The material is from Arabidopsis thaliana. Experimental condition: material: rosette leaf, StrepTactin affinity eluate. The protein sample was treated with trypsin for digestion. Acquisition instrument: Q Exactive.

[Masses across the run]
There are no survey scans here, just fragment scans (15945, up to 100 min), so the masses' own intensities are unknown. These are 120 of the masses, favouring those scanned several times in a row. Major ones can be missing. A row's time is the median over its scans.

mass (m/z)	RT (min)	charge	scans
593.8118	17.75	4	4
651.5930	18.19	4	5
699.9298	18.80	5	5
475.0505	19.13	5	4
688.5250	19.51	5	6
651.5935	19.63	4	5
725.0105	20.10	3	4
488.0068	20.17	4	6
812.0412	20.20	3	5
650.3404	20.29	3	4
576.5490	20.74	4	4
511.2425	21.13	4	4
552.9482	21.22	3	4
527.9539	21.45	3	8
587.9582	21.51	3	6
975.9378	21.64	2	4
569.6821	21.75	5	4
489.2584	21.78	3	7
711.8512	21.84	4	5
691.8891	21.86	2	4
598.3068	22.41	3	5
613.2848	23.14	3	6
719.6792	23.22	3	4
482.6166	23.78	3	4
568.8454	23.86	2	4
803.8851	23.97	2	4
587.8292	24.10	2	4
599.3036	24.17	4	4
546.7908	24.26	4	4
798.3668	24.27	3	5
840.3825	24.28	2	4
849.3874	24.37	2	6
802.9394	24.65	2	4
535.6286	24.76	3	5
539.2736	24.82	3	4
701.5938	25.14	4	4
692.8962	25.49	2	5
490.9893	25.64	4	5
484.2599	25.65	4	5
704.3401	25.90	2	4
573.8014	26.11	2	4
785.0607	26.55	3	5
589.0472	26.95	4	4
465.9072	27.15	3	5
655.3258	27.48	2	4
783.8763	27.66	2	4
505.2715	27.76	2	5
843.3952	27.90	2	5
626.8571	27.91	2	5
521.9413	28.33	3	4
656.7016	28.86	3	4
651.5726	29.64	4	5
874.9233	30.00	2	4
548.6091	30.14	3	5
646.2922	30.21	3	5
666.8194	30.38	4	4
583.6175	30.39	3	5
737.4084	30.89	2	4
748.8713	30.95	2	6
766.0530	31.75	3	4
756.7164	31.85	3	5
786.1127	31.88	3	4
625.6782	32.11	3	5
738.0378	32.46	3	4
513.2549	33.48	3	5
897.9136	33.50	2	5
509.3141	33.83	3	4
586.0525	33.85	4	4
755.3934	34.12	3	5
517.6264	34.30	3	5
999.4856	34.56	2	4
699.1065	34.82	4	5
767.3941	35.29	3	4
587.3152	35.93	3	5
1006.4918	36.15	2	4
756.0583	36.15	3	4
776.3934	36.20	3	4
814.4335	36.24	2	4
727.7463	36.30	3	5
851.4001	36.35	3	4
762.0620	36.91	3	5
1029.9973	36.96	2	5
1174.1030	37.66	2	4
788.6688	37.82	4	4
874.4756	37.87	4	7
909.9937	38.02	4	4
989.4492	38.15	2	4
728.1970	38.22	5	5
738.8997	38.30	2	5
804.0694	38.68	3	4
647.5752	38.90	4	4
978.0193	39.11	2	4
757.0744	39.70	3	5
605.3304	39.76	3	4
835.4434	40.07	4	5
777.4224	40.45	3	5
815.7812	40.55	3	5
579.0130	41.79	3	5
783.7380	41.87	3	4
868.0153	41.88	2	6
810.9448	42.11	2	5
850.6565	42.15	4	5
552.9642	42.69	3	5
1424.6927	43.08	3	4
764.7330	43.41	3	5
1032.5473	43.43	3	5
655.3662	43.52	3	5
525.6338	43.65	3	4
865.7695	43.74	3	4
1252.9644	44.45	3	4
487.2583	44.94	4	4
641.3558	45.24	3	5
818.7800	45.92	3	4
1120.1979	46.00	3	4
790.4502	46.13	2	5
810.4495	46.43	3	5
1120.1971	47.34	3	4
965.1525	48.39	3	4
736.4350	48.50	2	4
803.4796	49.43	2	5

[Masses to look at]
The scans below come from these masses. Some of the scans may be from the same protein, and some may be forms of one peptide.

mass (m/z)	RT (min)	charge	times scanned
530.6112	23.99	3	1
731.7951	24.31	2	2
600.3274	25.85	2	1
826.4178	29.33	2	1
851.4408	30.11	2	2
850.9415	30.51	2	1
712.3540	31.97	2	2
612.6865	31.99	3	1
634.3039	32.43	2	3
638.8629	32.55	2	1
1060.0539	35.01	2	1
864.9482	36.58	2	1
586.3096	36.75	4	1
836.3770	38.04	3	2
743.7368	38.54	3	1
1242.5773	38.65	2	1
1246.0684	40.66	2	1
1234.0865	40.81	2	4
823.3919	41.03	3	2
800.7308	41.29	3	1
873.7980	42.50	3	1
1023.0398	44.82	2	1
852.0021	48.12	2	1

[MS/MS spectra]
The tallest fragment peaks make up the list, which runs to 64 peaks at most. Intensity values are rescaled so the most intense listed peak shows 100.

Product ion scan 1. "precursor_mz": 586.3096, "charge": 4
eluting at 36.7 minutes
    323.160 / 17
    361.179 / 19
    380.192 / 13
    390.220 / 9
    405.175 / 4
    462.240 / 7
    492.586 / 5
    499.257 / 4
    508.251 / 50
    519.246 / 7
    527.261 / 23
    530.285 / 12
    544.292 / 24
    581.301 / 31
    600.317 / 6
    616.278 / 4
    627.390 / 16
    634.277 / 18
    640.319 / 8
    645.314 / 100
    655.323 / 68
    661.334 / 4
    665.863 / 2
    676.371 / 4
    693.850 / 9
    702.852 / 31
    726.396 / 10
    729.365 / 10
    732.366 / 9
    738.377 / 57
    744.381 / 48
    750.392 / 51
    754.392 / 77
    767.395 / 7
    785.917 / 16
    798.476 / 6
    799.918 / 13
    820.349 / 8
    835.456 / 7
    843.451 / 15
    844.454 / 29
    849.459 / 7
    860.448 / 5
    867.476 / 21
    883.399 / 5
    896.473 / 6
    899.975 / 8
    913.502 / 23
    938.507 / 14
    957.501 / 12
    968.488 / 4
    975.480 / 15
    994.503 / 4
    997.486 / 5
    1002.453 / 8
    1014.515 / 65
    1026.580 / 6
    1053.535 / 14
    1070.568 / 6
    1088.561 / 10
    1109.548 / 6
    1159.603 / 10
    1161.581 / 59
Ions assigned:
y5	645.314
b6	754.392
b5	655.323
y9	1014.515
y10	1161.581
y13++	738.377
b13++	750.392
y4	508.251
y6	744.381
y12++	702.852
y10++	581.301
y15++	844.454
b4	527.261
b7	867.476
y3	361.179
y5++	323.160
y14-H2O++	785.917
y7	843.451
b8	938.507
b9	1053.535
b3	380.192
b14++	799.918
y14+++	530.285
y8	957.501
y13-H2O++	729.365
a6	726.396
y12-H2O++	693.850
y16-NH3++	899.975
y15-H2O++	835.456
b15++	849.459
int ADKF	462.240
y9-NH3	997.486
y13+++	492.586
int EFQ	405.175
Suggested sequence: HIEFQVLADKFGNVVHFGER [99%]
Protein: Biotin carboxylase, chloroplastic (CAC2, O04983)

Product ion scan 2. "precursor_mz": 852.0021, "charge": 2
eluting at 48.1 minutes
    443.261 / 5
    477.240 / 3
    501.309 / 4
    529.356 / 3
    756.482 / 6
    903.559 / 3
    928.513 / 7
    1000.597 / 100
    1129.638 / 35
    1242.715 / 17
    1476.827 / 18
Ions assigned:
y10	1000.597
y11	1129.638
y14	1476.827
y12	1242.715
y8	756.482
b4-H2O	443.261
y9	903.559
Suggested sequence: LISFLEPFGGIGIIAR [90%]
Protein: Transcription termination factor MTERF8, chloroplastic (MTERF8, Q9FK23)

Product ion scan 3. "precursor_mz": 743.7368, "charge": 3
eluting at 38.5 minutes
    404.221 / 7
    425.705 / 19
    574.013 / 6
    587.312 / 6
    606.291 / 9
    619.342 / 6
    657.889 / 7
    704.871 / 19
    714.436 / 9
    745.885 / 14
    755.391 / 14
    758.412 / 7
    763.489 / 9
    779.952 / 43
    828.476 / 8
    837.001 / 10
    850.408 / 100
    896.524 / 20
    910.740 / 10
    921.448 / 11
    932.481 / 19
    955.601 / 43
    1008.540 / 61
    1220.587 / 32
Ions assigned:
y7	850.408
y11	1220.587
b9	896.524
y7++	425.705
y8	921.448
y5	606.291
y3	404.221
Suggested sequence: VGLIQNSIALPTTAPFSDQTR [90%]
Protein: Beta-ureidopropionase (PYD3, Q8H183)

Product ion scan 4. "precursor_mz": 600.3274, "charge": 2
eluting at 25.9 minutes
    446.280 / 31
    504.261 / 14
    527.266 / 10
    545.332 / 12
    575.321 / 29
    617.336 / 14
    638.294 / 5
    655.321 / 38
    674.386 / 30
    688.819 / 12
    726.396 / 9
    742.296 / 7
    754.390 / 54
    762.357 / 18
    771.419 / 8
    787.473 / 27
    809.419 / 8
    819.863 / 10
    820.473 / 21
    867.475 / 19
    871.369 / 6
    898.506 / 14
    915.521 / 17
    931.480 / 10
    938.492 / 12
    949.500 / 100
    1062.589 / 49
Relative to scan 1, this peptide measures about 1142.57 Da lighter. Recurring here: that scan's b4, b5, b6 and b7.
Ions assigned:
y8	949.500
b6	754.390
y9	1062.589
b5	655.321
b7	867.475
y5	545.332
y8-H2O	931.480
b4	527.266
a6	726.396
b5-NH3	638.294
Suggested sequence: HIEFQVLADK [99%]
Protein: Biotin carboxylase, chloroplastic (CAC2, O04983)

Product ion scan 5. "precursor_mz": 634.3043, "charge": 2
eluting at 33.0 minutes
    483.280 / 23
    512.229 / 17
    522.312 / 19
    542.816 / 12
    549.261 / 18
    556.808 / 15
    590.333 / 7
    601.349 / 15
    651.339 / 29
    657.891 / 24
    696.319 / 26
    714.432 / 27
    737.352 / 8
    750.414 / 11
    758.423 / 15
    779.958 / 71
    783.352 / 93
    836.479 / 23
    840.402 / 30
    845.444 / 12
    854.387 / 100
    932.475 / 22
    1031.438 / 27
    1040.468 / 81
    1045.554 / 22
Ions assigned:
y8	854.387
y7	783.352
y9	1040.468
y6	696.319
y9-NH3++	512.229
Suggested sequence: LNWASFS(+27.99)TGEK [30%]; alternatively INWASFS(+27.99)TGEK [30%]; alternatively LNWASFST(+27.99)GEK [20%]
Protein: Polyadenylate-binding protein RBP47A (RBP47A, F4I3B3) (or a close relative)

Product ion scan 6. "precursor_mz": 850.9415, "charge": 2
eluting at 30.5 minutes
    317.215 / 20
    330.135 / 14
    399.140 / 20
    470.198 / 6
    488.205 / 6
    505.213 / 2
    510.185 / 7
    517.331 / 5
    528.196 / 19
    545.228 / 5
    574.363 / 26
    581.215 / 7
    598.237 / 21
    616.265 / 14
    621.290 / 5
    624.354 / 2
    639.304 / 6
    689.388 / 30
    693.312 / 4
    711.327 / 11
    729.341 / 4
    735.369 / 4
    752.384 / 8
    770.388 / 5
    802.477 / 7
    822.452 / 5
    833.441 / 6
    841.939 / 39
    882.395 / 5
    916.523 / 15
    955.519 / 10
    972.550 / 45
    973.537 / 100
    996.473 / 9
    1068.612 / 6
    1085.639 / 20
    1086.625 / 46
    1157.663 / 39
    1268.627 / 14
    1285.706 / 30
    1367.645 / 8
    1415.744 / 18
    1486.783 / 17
Ions assigned:
y10	972.550
parent-H2O++	841.939
y13	1285.706
y6	574.363
b6-H2O	598.237
y11	1085.639
y3	317.215
b5-NH3	528.196
b6	616.265
b7-H2O	711.327
y10-NH3	955.519
b10-NH3	996.473
b14-NH3	1367.645
y11-NH3	1068.612
y5	517.331
b9-H2O	882.395
b5	545.228
b7	729.341
Suggested sequence: QSAEEAIGNLNGTVIGK [90%]
Protein: Polyadenylate-binding protein RBP47A (RBP47A, F4I3B3)

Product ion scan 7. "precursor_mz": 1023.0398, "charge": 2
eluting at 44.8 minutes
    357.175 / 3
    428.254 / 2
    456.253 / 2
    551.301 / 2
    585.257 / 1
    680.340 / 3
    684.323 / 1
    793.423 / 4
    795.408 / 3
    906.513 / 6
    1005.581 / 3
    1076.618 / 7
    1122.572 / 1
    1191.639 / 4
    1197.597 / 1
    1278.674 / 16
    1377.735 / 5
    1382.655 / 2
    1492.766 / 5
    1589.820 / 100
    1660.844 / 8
Ions assigned:
y15	1589.820
y12	1278.674
y16	1660.844
y10	1076.618
y8	906.513
y13	1377.735
y14	1492.766
y7	793.423
y11	1191.639
y9	1005.581
int GDLA	357.175
y6	680.340
y15++	795.408
y5	551.301
b5	456.253
a5	428.254
int PDVSDA	585.257
Suggested sequence: VGDLAPDVSDAVLLETFAGR [99%]
Protein: Polyadenylate-binding protein RBP47A (RBP47A, F4I3B3)

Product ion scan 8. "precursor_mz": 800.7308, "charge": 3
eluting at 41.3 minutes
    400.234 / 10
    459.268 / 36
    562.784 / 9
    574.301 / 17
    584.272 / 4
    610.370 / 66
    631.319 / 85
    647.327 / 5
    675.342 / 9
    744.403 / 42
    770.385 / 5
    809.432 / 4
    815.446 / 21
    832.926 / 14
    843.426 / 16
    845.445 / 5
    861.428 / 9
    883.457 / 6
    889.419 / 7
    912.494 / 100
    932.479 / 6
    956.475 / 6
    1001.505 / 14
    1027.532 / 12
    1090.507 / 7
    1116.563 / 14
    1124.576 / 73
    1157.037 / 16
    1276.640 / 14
Ions assigned:
y10	912.494
y7	631.319
y12	1124.576
y8	744.403
y5	459.268
y9	815.446
y6	574.301
b8-H2O	843.426
b10-H2O	1001.505
y11	1027.532
b6	675.342
y12++	562.784
b8	861.428
b9	932.479
y16++	770.385
Suggested sequence: LGFDLESVASQEPDPALGN(+0.98)GGLGR [90%]
Protein: Alpha-glucan phosphorylase 1 (PHS1, Q9LIB2)

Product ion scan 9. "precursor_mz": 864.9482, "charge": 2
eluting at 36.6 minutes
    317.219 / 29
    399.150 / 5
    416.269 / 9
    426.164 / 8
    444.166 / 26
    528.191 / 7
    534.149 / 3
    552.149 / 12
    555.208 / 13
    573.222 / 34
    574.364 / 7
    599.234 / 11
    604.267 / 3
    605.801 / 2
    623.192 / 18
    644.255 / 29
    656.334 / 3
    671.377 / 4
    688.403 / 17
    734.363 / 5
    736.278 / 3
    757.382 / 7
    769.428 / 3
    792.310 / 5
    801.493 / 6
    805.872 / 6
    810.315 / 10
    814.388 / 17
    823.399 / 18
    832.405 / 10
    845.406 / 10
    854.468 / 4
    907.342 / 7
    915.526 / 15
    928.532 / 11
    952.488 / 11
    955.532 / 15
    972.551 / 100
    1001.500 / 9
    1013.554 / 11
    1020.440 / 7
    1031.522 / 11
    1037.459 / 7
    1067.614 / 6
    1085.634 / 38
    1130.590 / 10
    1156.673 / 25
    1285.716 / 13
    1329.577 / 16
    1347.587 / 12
Compared with scan 6, the neutral mass is about 28.01 Da heavier. Shared peaks include that scan's y3, y6, y10, y11 and y13.
Ions assigned:
y10	972.551
y11	1085.634
b5	573.222
b6	644.255
y3	317.219
b4	444.166
y12	1156.673
y7	688.403
y10-NH3	955.532
y9	915.526
b5-H2O	555.208
y13	1285.716
b4-H2O	426.164
y6	574.364
y8	801.493
y11-H2O	1067.614
y7-NH3	671.377
Suggested sequence: (+27.99)-QSAEEAIGNLNGTVIGK [80%]; alternatively QS(+27.99)AEEAIGNLNGTVIGK [5%]
Protein: Polyadenylate-binding protein RBP47A (RBP47A, F4I3B3)

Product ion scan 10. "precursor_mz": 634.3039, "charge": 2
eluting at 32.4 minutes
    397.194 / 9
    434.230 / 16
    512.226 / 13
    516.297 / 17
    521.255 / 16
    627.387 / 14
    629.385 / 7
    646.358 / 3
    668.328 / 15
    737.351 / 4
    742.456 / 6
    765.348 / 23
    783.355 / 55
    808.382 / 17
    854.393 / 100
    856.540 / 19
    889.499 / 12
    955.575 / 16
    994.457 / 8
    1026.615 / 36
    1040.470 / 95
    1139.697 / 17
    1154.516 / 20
Ions assigned:
y8	854.393
y9	1040.470
y7	783.355
y7-H2O	765.348
y10	1154.516
y4	434.230
y5	521.255
y6	668.328
y9-NH3++	512.226
Suggested sequence: LNWAS(+27.99)FSTGEK [45%]; alternatively INWAS(+27.99)FSTGEK [45%]
Protein: Polyadenylate-binding protein RBP47A (RBP47A, F4I3B3) (or a close relative)

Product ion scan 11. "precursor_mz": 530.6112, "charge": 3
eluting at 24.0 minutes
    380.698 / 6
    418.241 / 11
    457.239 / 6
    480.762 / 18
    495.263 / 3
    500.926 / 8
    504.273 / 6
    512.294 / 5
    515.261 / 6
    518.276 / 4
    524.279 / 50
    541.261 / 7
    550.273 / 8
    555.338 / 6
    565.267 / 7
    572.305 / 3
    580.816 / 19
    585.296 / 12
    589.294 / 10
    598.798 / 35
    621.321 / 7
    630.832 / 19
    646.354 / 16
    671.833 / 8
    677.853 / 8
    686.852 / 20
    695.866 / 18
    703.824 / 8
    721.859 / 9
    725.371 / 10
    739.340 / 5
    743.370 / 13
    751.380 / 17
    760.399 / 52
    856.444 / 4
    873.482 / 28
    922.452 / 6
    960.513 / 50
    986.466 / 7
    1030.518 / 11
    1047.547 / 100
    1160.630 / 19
Ions assigned:
y9	1047.547
y6	760.399
y9++	524.279
y8	960.513
y7	873.482
y12-H2O++	686.852
y10	1160.630
y10++	580.816
y8++	480.762
y12++	695.866
y13-NH3++	751.380
y5	646.354
y6-NH3	743.370
y3	418.241
y9-NH3	1030.518
y6++	380.698
y10-NH3++	572.305
Suggested sequence: AQETLSSLNDLKDR [99%]
Protein: Peptide chain release factor PrfB1, chloroplastic (PRFB1, Q9LVY0)

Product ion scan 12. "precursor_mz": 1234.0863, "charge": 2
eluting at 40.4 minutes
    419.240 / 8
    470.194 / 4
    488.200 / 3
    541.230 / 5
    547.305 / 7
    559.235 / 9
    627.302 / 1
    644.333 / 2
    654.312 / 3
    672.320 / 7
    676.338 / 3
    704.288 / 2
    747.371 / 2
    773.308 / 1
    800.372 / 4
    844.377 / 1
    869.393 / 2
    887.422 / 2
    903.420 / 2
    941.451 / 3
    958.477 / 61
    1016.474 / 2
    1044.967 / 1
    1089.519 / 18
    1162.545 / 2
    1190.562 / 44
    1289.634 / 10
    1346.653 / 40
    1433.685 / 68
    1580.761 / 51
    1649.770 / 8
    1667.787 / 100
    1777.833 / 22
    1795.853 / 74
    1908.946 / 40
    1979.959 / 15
Ions assigned:
y15	1667.787
y16	1795.853
y13	1433.685
y8	958.477
y14	1580.761
y10	1190.562
y17	1908.946
y12	1346.653
y16-H2O	1777.833
y9	1089.519
y18	1979.959
y11	1289.634
b6	559.235
y15-H2O	1649.770
y3	419.240
b7	672.320
y4	547.305
b6-H2O	541.230
b5-H2O	470.194
b8	800.372
y5	676.338
y8-NH3	941.451
b7-H2O	654.312
b5	488.200
b10-H2O	1016.474
b9-H2O	869.393
b9	887.422
y6	747.371
Suggested sequence: SAAEEALQSFSGVTMPNAEQPFR [99%]
Protein: Polyadenylate-binding protein RBP47A (RBP47A, F4I3B3)

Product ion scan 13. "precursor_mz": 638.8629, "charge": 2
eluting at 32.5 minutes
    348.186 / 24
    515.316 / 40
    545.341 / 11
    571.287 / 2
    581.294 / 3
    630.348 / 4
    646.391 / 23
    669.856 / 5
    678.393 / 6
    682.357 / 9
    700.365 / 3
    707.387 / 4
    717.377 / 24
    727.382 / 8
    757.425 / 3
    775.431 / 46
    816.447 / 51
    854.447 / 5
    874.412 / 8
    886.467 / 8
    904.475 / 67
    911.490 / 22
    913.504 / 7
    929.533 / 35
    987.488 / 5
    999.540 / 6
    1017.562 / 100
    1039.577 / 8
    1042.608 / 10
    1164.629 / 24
Ions assigned:
y8	816.447
y5	515.316
y9	929.533
b3	348.186
y7	717.377
y10	1042.608
y6	630.348
Suggested sequence: SFLIVSDPSIAK [99%]
Protein: Protein LUTEIN DEFICIENT 5, chloroplastic (CYP97A3, Q93VK5)

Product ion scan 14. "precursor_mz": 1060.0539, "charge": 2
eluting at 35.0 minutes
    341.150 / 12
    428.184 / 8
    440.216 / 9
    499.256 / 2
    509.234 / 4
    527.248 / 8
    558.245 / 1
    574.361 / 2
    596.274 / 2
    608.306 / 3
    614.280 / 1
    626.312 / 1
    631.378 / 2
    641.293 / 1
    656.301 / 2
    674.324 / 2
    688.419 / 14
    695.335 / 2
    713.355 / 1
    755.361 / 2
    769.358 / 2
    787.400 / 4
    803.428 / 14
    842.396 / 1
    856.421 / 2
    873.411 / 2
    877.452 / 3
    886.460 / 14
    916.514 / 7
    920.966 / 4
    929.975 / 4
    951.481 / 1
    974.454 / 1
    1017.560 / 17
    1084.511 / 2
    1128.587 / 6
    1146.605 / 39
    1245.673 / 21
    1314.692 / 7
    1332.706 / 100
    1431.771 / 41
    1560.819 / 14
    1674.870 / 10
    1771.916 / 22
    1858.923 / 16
Ions assigned:
y13	1332.706
y14	1431.771
y11	1146.605
y17	1771.916
y12	1245.673
y10	1017.560
y15	1560.819
y17++	886.460
y8	803.428
y16	1674.870
int PNEV	440.216
int PNEVS	527.248
y13-H2O	1314.692
y9	916.514
y11-H2O	1128.587
b7	787.400
y18-H2O++	920.966
y18++	929.975
y17-H2O++	877.452
y5	574.361
b8-H2O	856.421
y6	631.378
int PNEVSV	626.312
Suggested sequence: FISPNEVSVETIDGGNTIVK [99%]
Protein: Dihydrolipoyl dehydrogenase 1, mitochondrial (LPD1, Q9M5K3)

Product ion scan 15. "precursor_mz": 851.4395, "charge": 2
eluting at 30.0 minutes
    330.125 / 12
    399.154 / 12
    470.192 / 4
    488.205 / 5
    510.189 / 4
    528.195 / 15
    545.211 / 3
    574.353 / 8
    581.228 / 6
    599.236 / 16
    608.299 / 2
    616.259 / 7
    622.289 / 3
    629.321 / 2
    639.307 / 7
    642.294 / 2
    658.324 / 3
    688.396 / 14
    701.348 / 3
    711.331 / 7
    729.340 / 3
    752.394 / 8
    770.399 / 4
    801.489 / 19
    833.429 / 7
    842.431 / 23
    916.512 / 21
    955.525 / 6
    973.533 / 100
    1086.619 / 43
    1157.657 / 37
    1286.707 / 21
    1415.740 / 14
Compared with scan 6, the neutral mass is about 1.00 Da heavier. Shared peaks include that scan's b6, b7 and y6. Moved by the same mass: scan 6's y10 to 973.533, y11 to 1086.619, y13 to 1286.707.
Ions assigned:
y10	973.533
y11	1086.619
y12	1157.657
parent-H2O++	842.431
y13	1286.707
y9	916.512
y8	801.489
b6-NH3	599.236
b5-NH3	528.195
y14	1415.740
y7	688.396
b4-NH3	399.154
y6	574.353
b6	616.259
b7-H2O	711.331
y10-H2O	955.525
b7	729.340
b5	545.211
a7	701.348
Suggested sequence: QSAEEAIGN(+0.98)LNGTVIGK [98%]
Protein: Polyadenylate-binding protein RBP47A (RBP47A, F4I3B3)

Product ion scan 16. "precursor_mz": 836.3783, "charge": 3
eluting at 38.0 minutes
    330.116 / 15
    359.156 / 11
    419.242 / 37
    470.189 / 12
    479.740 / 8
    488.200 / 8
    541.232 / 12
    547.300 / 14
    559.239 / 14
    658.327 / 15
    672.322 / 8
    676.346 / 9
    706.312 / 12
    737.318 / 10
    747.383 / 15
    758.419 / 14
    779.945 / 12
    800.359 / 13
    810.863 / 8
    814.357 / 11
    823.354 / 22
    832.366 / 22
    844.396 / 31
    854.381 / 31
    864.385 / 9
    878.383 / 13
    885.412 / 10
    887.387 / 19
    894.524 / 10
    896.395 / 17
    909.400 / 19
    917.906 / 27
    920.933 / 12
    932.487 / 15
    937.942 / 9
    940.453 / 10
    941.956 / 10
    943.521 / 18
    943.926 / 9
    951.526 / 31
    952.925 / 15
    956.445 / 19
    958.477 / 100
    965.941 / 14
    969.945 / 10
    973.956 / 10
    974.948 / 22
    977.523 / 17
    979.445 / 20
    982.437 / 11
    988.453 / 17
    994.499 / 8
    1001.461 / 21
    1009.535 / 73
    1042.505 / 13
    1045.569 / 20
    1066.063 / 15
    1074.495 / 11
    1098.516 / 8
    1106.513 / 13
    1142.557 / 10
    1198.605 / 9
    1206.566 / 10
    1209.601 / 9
Ions assigned: no ion series assigned
Suggested sequence: none found

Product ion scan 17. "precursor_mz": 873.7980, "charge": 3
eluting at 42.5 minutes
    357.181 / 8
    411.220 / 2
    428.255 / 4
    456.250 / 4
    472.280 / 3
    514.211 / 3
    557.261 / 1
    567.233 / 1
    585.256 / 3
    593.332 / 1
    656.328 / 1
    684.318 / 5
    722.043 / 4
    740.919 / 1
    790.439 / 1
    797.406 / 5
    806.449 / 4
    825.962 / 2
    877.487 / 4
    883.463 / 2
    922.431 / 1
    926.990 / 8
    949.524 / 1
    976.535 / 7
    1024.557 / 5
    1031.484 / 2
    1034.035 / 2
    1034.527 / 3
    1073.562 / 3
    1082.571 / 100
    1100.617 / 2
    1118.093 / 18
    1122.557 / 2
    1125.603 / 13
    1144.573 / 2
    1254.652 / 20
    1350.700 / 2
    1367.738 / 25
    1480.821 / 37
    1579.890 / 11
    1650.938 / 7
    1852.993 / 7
Relative to scan 7, the neutral mass is about 574.31 Da heavier. Shared peaks include that scan's b5. Moved by the same mass: that scan's y5 to 1125.603 (y10 here), y6 to 1254.652 (y11 here), y7 to 1367.738 (y12 here), y8 to 1480.821 (y13 here), y9 to 1579.890 (y14 here).
Ions assigned:
y20++	1082.571
y13	1480.821
y12	1367.738
y11	1254.652
y21++	1118.093
y10	1125.603
y14	1579.890
y17++	926.990
int GDLA	357.181
y18++	976.535
y15	1650.938
y17	1852.993
y9	1024.557
y8	877.487
y7	806.449
a5	428.255
b5	456.250
int PDVSDA	585.256
y19++ isotope	1034.527
y20-H2O++	1073.562
y15++	825.962
y12-NH3	1350.700
y19++	1034.035
y16++	883.463
y5	593.332
y13++	740.919
y14++	790.439
Suggested sequence: VGDLAPDVSDAVLLETFAGRYPSVK [99%]
Protein: Polyadenylate-binding protein RBP47A (RBP47A, F4I3B3)

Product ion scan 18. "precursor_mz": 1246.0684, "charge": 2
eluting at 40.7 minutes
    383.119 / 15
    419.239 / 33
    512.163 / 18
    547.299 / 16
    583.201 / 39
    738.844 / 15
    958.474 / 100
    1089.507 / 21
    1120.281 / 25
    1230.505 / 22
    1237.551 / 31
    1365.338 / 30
Ions assigned:
y8	958.474
b6	583.201
y3	419.239
parent-NH3++	1237.551
y9	1089.507
b5	512.163
y4	547.299
b4	383.119
Suggested sequence: SAAEEALQSFSGVTMPNAEQPFR with an aluminium ion in place of three protons (+23.958 Da) (unlocalised) [40%]
Protein: Polyadenylate-binding protein RBP47A (RBP47A, F4I3B3), if the peptide is right

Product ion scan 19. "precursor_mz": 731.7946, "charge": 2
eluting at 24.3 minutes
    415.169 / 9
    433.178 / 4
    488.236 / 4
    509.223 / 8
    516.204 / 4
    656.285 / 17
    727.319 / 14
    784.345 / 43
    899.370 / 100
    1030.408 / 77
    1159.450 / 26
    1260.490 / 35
Ions assigned:
y8	899.370
y9	1030.408
y7	784.345
y11	1260.490
y10	1159.450
y5	656.285
y6	727.319
b4-H2O	415.169
y4	509.223
b4	433.178
Suggested sequence: AMTEMN(+0.98)GAFC(+57.02)SSR [99%]
Protein: Polyadenylate-binding protein RBP47A (RBP47A, F4I3B3)

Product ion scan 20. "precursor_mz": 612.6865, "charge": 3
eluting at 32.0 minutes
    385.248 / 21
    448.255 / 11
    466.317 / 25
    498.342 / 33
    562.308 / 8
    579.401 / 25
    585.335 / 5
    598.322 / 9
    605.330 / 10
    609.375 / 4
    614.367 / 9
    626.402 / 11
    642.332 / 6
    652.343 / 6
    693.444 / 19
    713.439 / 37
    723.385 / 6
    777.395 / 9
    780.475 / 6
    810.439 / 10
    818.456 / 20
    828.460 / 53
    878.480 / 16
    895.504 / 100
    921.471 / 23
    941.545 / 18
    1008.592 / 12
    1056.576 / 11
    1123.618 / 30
Ions assigned:
b8	895.504
y7	828.460
y6	713.439
y4	498.342
b10	1123.618
b4	466.317
b5	579.401
b6	693.444
y8	941.545
b8-NH3	878.480
b9	1008.592
y5	626.402
b8++	448.255
y9	1056.576
b10++	562.308
b7	780.475
y5-NH3	609.375
Suggested sequence: RPVILNSDLDSQLIPR [99%]
Protein: Transcription termination factor MTERF8, chloroplastic (MTERF8, Q9FK23)

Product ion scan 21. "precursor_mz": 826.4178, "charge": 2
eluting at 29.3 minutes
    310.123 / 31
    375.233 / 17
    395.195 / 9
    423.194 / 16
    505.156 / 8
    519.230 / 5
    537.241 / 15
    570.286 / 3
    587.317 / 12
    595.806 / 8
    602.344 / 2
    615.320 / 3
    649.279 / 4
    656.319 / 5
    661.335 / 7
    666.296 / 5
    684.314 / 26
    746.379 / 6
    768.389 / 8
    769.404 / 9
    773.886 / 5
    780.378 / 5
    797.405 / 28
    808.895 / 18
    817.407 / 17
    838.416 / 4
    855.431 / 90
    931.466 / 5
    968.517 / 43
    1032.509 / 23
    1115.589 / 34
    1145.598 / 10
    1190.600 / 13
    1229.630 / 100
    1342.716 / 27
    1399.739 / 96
Ions assigned:
y11	1229.630
y13	1399.739
y8	855.431
y9	968.517
y10	1115.589
b7	797.405
y12	1342.716
b6	684.314
parent-H2O++	817.407
y3	375.233
b5	537.241
y5	587.317
a7	769.404
b6-H2O	666.296
b7-NH3	780.378
b5-H2O	519.230
a6	656.319
y8-NH3	838.416
y5-NH3	570.286
y11++	615.320
Suggested sequence: DHGINFIGPNPDSIR [99%]
Protein: Biotin carboxylase, chloroplastic (CAC2, O04983)

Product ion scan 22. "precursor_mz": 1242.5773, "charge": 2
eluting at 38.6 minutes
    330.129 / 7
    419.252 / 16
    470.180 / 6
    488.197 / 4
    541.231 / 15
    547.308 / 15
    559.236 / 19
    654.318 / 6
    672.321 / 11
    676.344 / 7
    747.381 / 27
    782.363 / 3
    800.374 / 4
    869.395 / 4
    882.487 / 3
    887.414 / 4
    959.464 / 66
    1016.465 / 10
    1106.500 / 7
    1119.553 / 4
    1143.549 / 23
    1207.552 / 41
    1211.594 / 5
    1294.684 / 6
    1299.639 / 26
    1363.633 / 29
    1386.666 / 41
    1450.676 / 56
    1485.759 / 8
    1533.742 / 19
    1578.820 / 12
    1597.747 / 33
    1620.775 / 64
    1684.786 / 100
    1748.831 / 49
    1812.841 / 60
Against scan 12, the neutral mass is about 16.98 Da heavier. The peaks in common include scan 12's b5, b6, b7, b8, b9, y4, y5 and y6. Shifted by that mass: scan 12's y9 to 1106.500, y10 to 1207.552, y12 to 1363.633, y13 to 1450.676, y14 to 1597.747.
Ions assigned:
y15	1684.786
y8	959.464
y15-CH4SO	1620.775
y16	1812.841
y13	1450.676
y16-CH4SO	1748.831
y10	1207.552
y13-CH4SO	1386.666
y14	1597.747
y12	1363.633
y6	747.381
y12-CH4SO	1299.639
y10-CH4SO	1143.549
b6	559.236
y14-CH4SO	1533.742
b6-H2O	541.231
y4	547.308
b7	672.321
b10-H2O	1016.465
int AEE	330.129
y9	1106.500
y5	676.344
b5-H2O	470.180
b7-H2O	654.318
b8	800.374
b5	488.197
b9-H2O	869.395
b9	887.414
b8-H2O	782.363
Suggested sequence: SAAEEALQSFSGVTM(+15.99)PN(+0.98)AEQPFR [98%]
Protein: Polyadenylate-binding protein RBP47A (RBP47A, F4I3B3)

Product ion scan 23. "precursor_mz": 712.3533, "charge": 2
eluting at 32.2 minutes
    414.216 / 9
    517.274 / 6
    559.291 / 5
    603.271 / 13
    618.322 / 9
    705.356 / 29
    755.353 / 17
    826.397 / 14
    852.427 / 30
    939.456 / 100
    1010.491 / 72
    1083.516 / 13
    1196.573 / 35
Ions assigned:
y8	939.456
y9	1010.491
y10	1196.573
y7	852.427
y6	705.356
b3	414.216
y5	618.322
y4	517.274
Suggested sequence: LNWASFSTGEK(+27.99)R [45%]; alternatively INWASFSTGEK(+27.99)R [45%]
Protein: Polyadenylate-binding protein RBP47A (RBP47A, F4I3B3) (or a close relative)

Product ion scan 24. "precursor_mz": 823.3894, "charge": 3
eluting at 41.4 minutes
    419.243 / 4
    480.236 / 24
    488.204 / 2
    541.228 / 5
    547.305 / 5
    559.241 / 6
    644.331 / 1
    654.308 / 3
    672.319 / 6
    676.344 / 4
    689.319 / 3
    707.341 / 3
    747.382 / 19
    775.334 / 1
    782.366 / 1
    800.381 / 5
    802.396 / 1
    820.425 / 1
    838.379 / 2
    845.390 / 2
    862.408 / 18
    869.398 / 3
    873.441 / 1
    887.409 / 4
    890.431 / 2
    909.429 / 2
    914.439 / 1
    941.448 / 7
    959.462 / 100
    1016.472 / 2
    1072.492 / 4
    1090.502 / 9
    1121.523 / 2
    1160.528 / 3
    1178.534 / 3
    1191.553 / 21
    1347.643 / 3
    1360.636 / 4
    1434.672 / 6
Relative to scan 12, the neutral mass is about 0.99 Da heavier. The peaks in common include scan 12's b6, b7, b8, b9, y3, y4, y5 and y6. Moved by the same mass: that scan's y8 to 959.462, y9 to 1090.502, y10 to 1191.553, y12 to 1347.643, y13 to 1434.672.
Ions assigned:
y8	959.462
y8++	480.236
y10	1191.553
y6	747.382
y7	862.408
y9	1090.502
y8-H2O	941.448
y13	1434.672
b7	672.319
b6	559.241
b6-H2O	541.228
b8	800.381
y4	547.305
y3	419.243
y9-H2O	1072.492
b14-H2O	1360.636
b9	887.409
y5	676.344
y12	1347.643
b12	1178.534
b12-H2O	1160.528
b9-H2O	869.398
b7-H2O	654.308
b5	488.204
y7-NH3	845.390
b11	1121.523
b10-H2O	1016.472
b8-H2O	782.366
a7	644.331
Suggested sequence: SAAEEALQSFSGVTMPN(+0.98)AEQPFR [99%]
Protein: Polyadenylate-binding protein RBP47A (RBP47A, F4I3B3)

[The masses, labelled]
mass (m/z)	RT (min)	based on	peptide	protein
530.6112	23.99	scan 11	AQETLSSLNDLKDR	PRFB1
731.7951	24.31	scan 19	AMTEMN(+0.98)GAFC(+57.02)SSR	RBP47A
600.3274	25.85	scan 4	HIEFQVLADK	CAC2
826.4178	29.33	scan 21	DHGINFIGPNPDSIR	CAC2
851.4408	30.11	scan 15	QSAEEAIGN(+0.98)LNGTVIGK	RBP47A
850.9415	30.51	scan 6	QSAEEAIGNLNGTVIGK	RBP47A
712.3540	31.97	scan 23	LNWASFSTGEK(+27.99)R (I or L uncertain)	RBP47A (or a close relative)
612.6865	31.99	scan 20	RPVILNSDLDSQLIPR	MTERF8
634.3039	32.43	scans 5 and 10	LNWAS(+27.99)FSTGEK (I or L uncertain)	RBP47A (or a close relative)
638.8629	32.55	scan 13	SFLIVSDPSIAK	CYP97A3
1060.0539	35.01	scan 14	FISPNEVSVETIDGGNTIVK	LPD1
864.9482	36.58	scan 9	(+27.99)-QSAEEAIGNLNGTVIGK (site uncertain)	RBP47A
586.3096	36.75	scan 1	HIEFQVLADKFGNVVHFGER	CAC2
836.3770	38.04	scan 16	unknown	-
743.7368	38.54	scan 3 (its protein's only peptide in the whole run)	VGLIQNSIALPTTAPFSDQTR	PYD3 (rests on one peptide)
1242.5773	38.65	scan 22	SAAEEALQSFSGVTM(+15.99)PN(+0.98)AEQPFR	RBP47A
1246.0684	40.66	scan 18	SAAEEALQSFSGVTMPNAEQPFR with an aluminium ion in place of three protons (+23.958 Da); the site is not settled (only a guess)	RBP47A, if the peptide is right
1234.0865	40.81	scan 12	SAAEEALQSFSGVTMPNAEQPFR	RBP47A
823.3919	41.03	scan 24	SAAEEALQSFSGVTMPN(+0.98)AEQPFR	RBP47A
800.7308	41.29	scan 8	LGFDLESVASQEPDPALGN(+0.98)GGLGR	PHS1
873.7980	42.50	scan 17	VGDLAPDVSDAVLLETFAGRYPSVK	RBP47A
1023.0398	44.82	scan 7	VGDLAPDVSDAVLLETFAGR	RBP47A
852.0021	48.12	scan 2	LISFLEPFGGIGIIAR	MTERF8

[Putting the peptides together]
- Scans 1, 4 and 21: 3 peptides of Biotin carboxylase, chloroplastic (CAC2, O04983). These scans cover residues 169-183 and 280-299 of its 537 residues.
- Scans 2 and 20: 2 peptides of Transcription termination factor MTERF8, chloroplastic (MTERF8, Q9FK23). These scans cover residues 222-253 of its 500 residues.
- Scans 5, 6, 7, 9, 10, 12, 15, 17, 19, 22, 23 and 24: 7 peptides of Polyadenylate-binding protein RBP47A (RBP47A, F4I3B3). These scans cover residues 171-205, 217-241, 271-283 and 373-389 of its 445 residues. 2 of the peptides could also come from a close relative. Scan 18 may belong here too.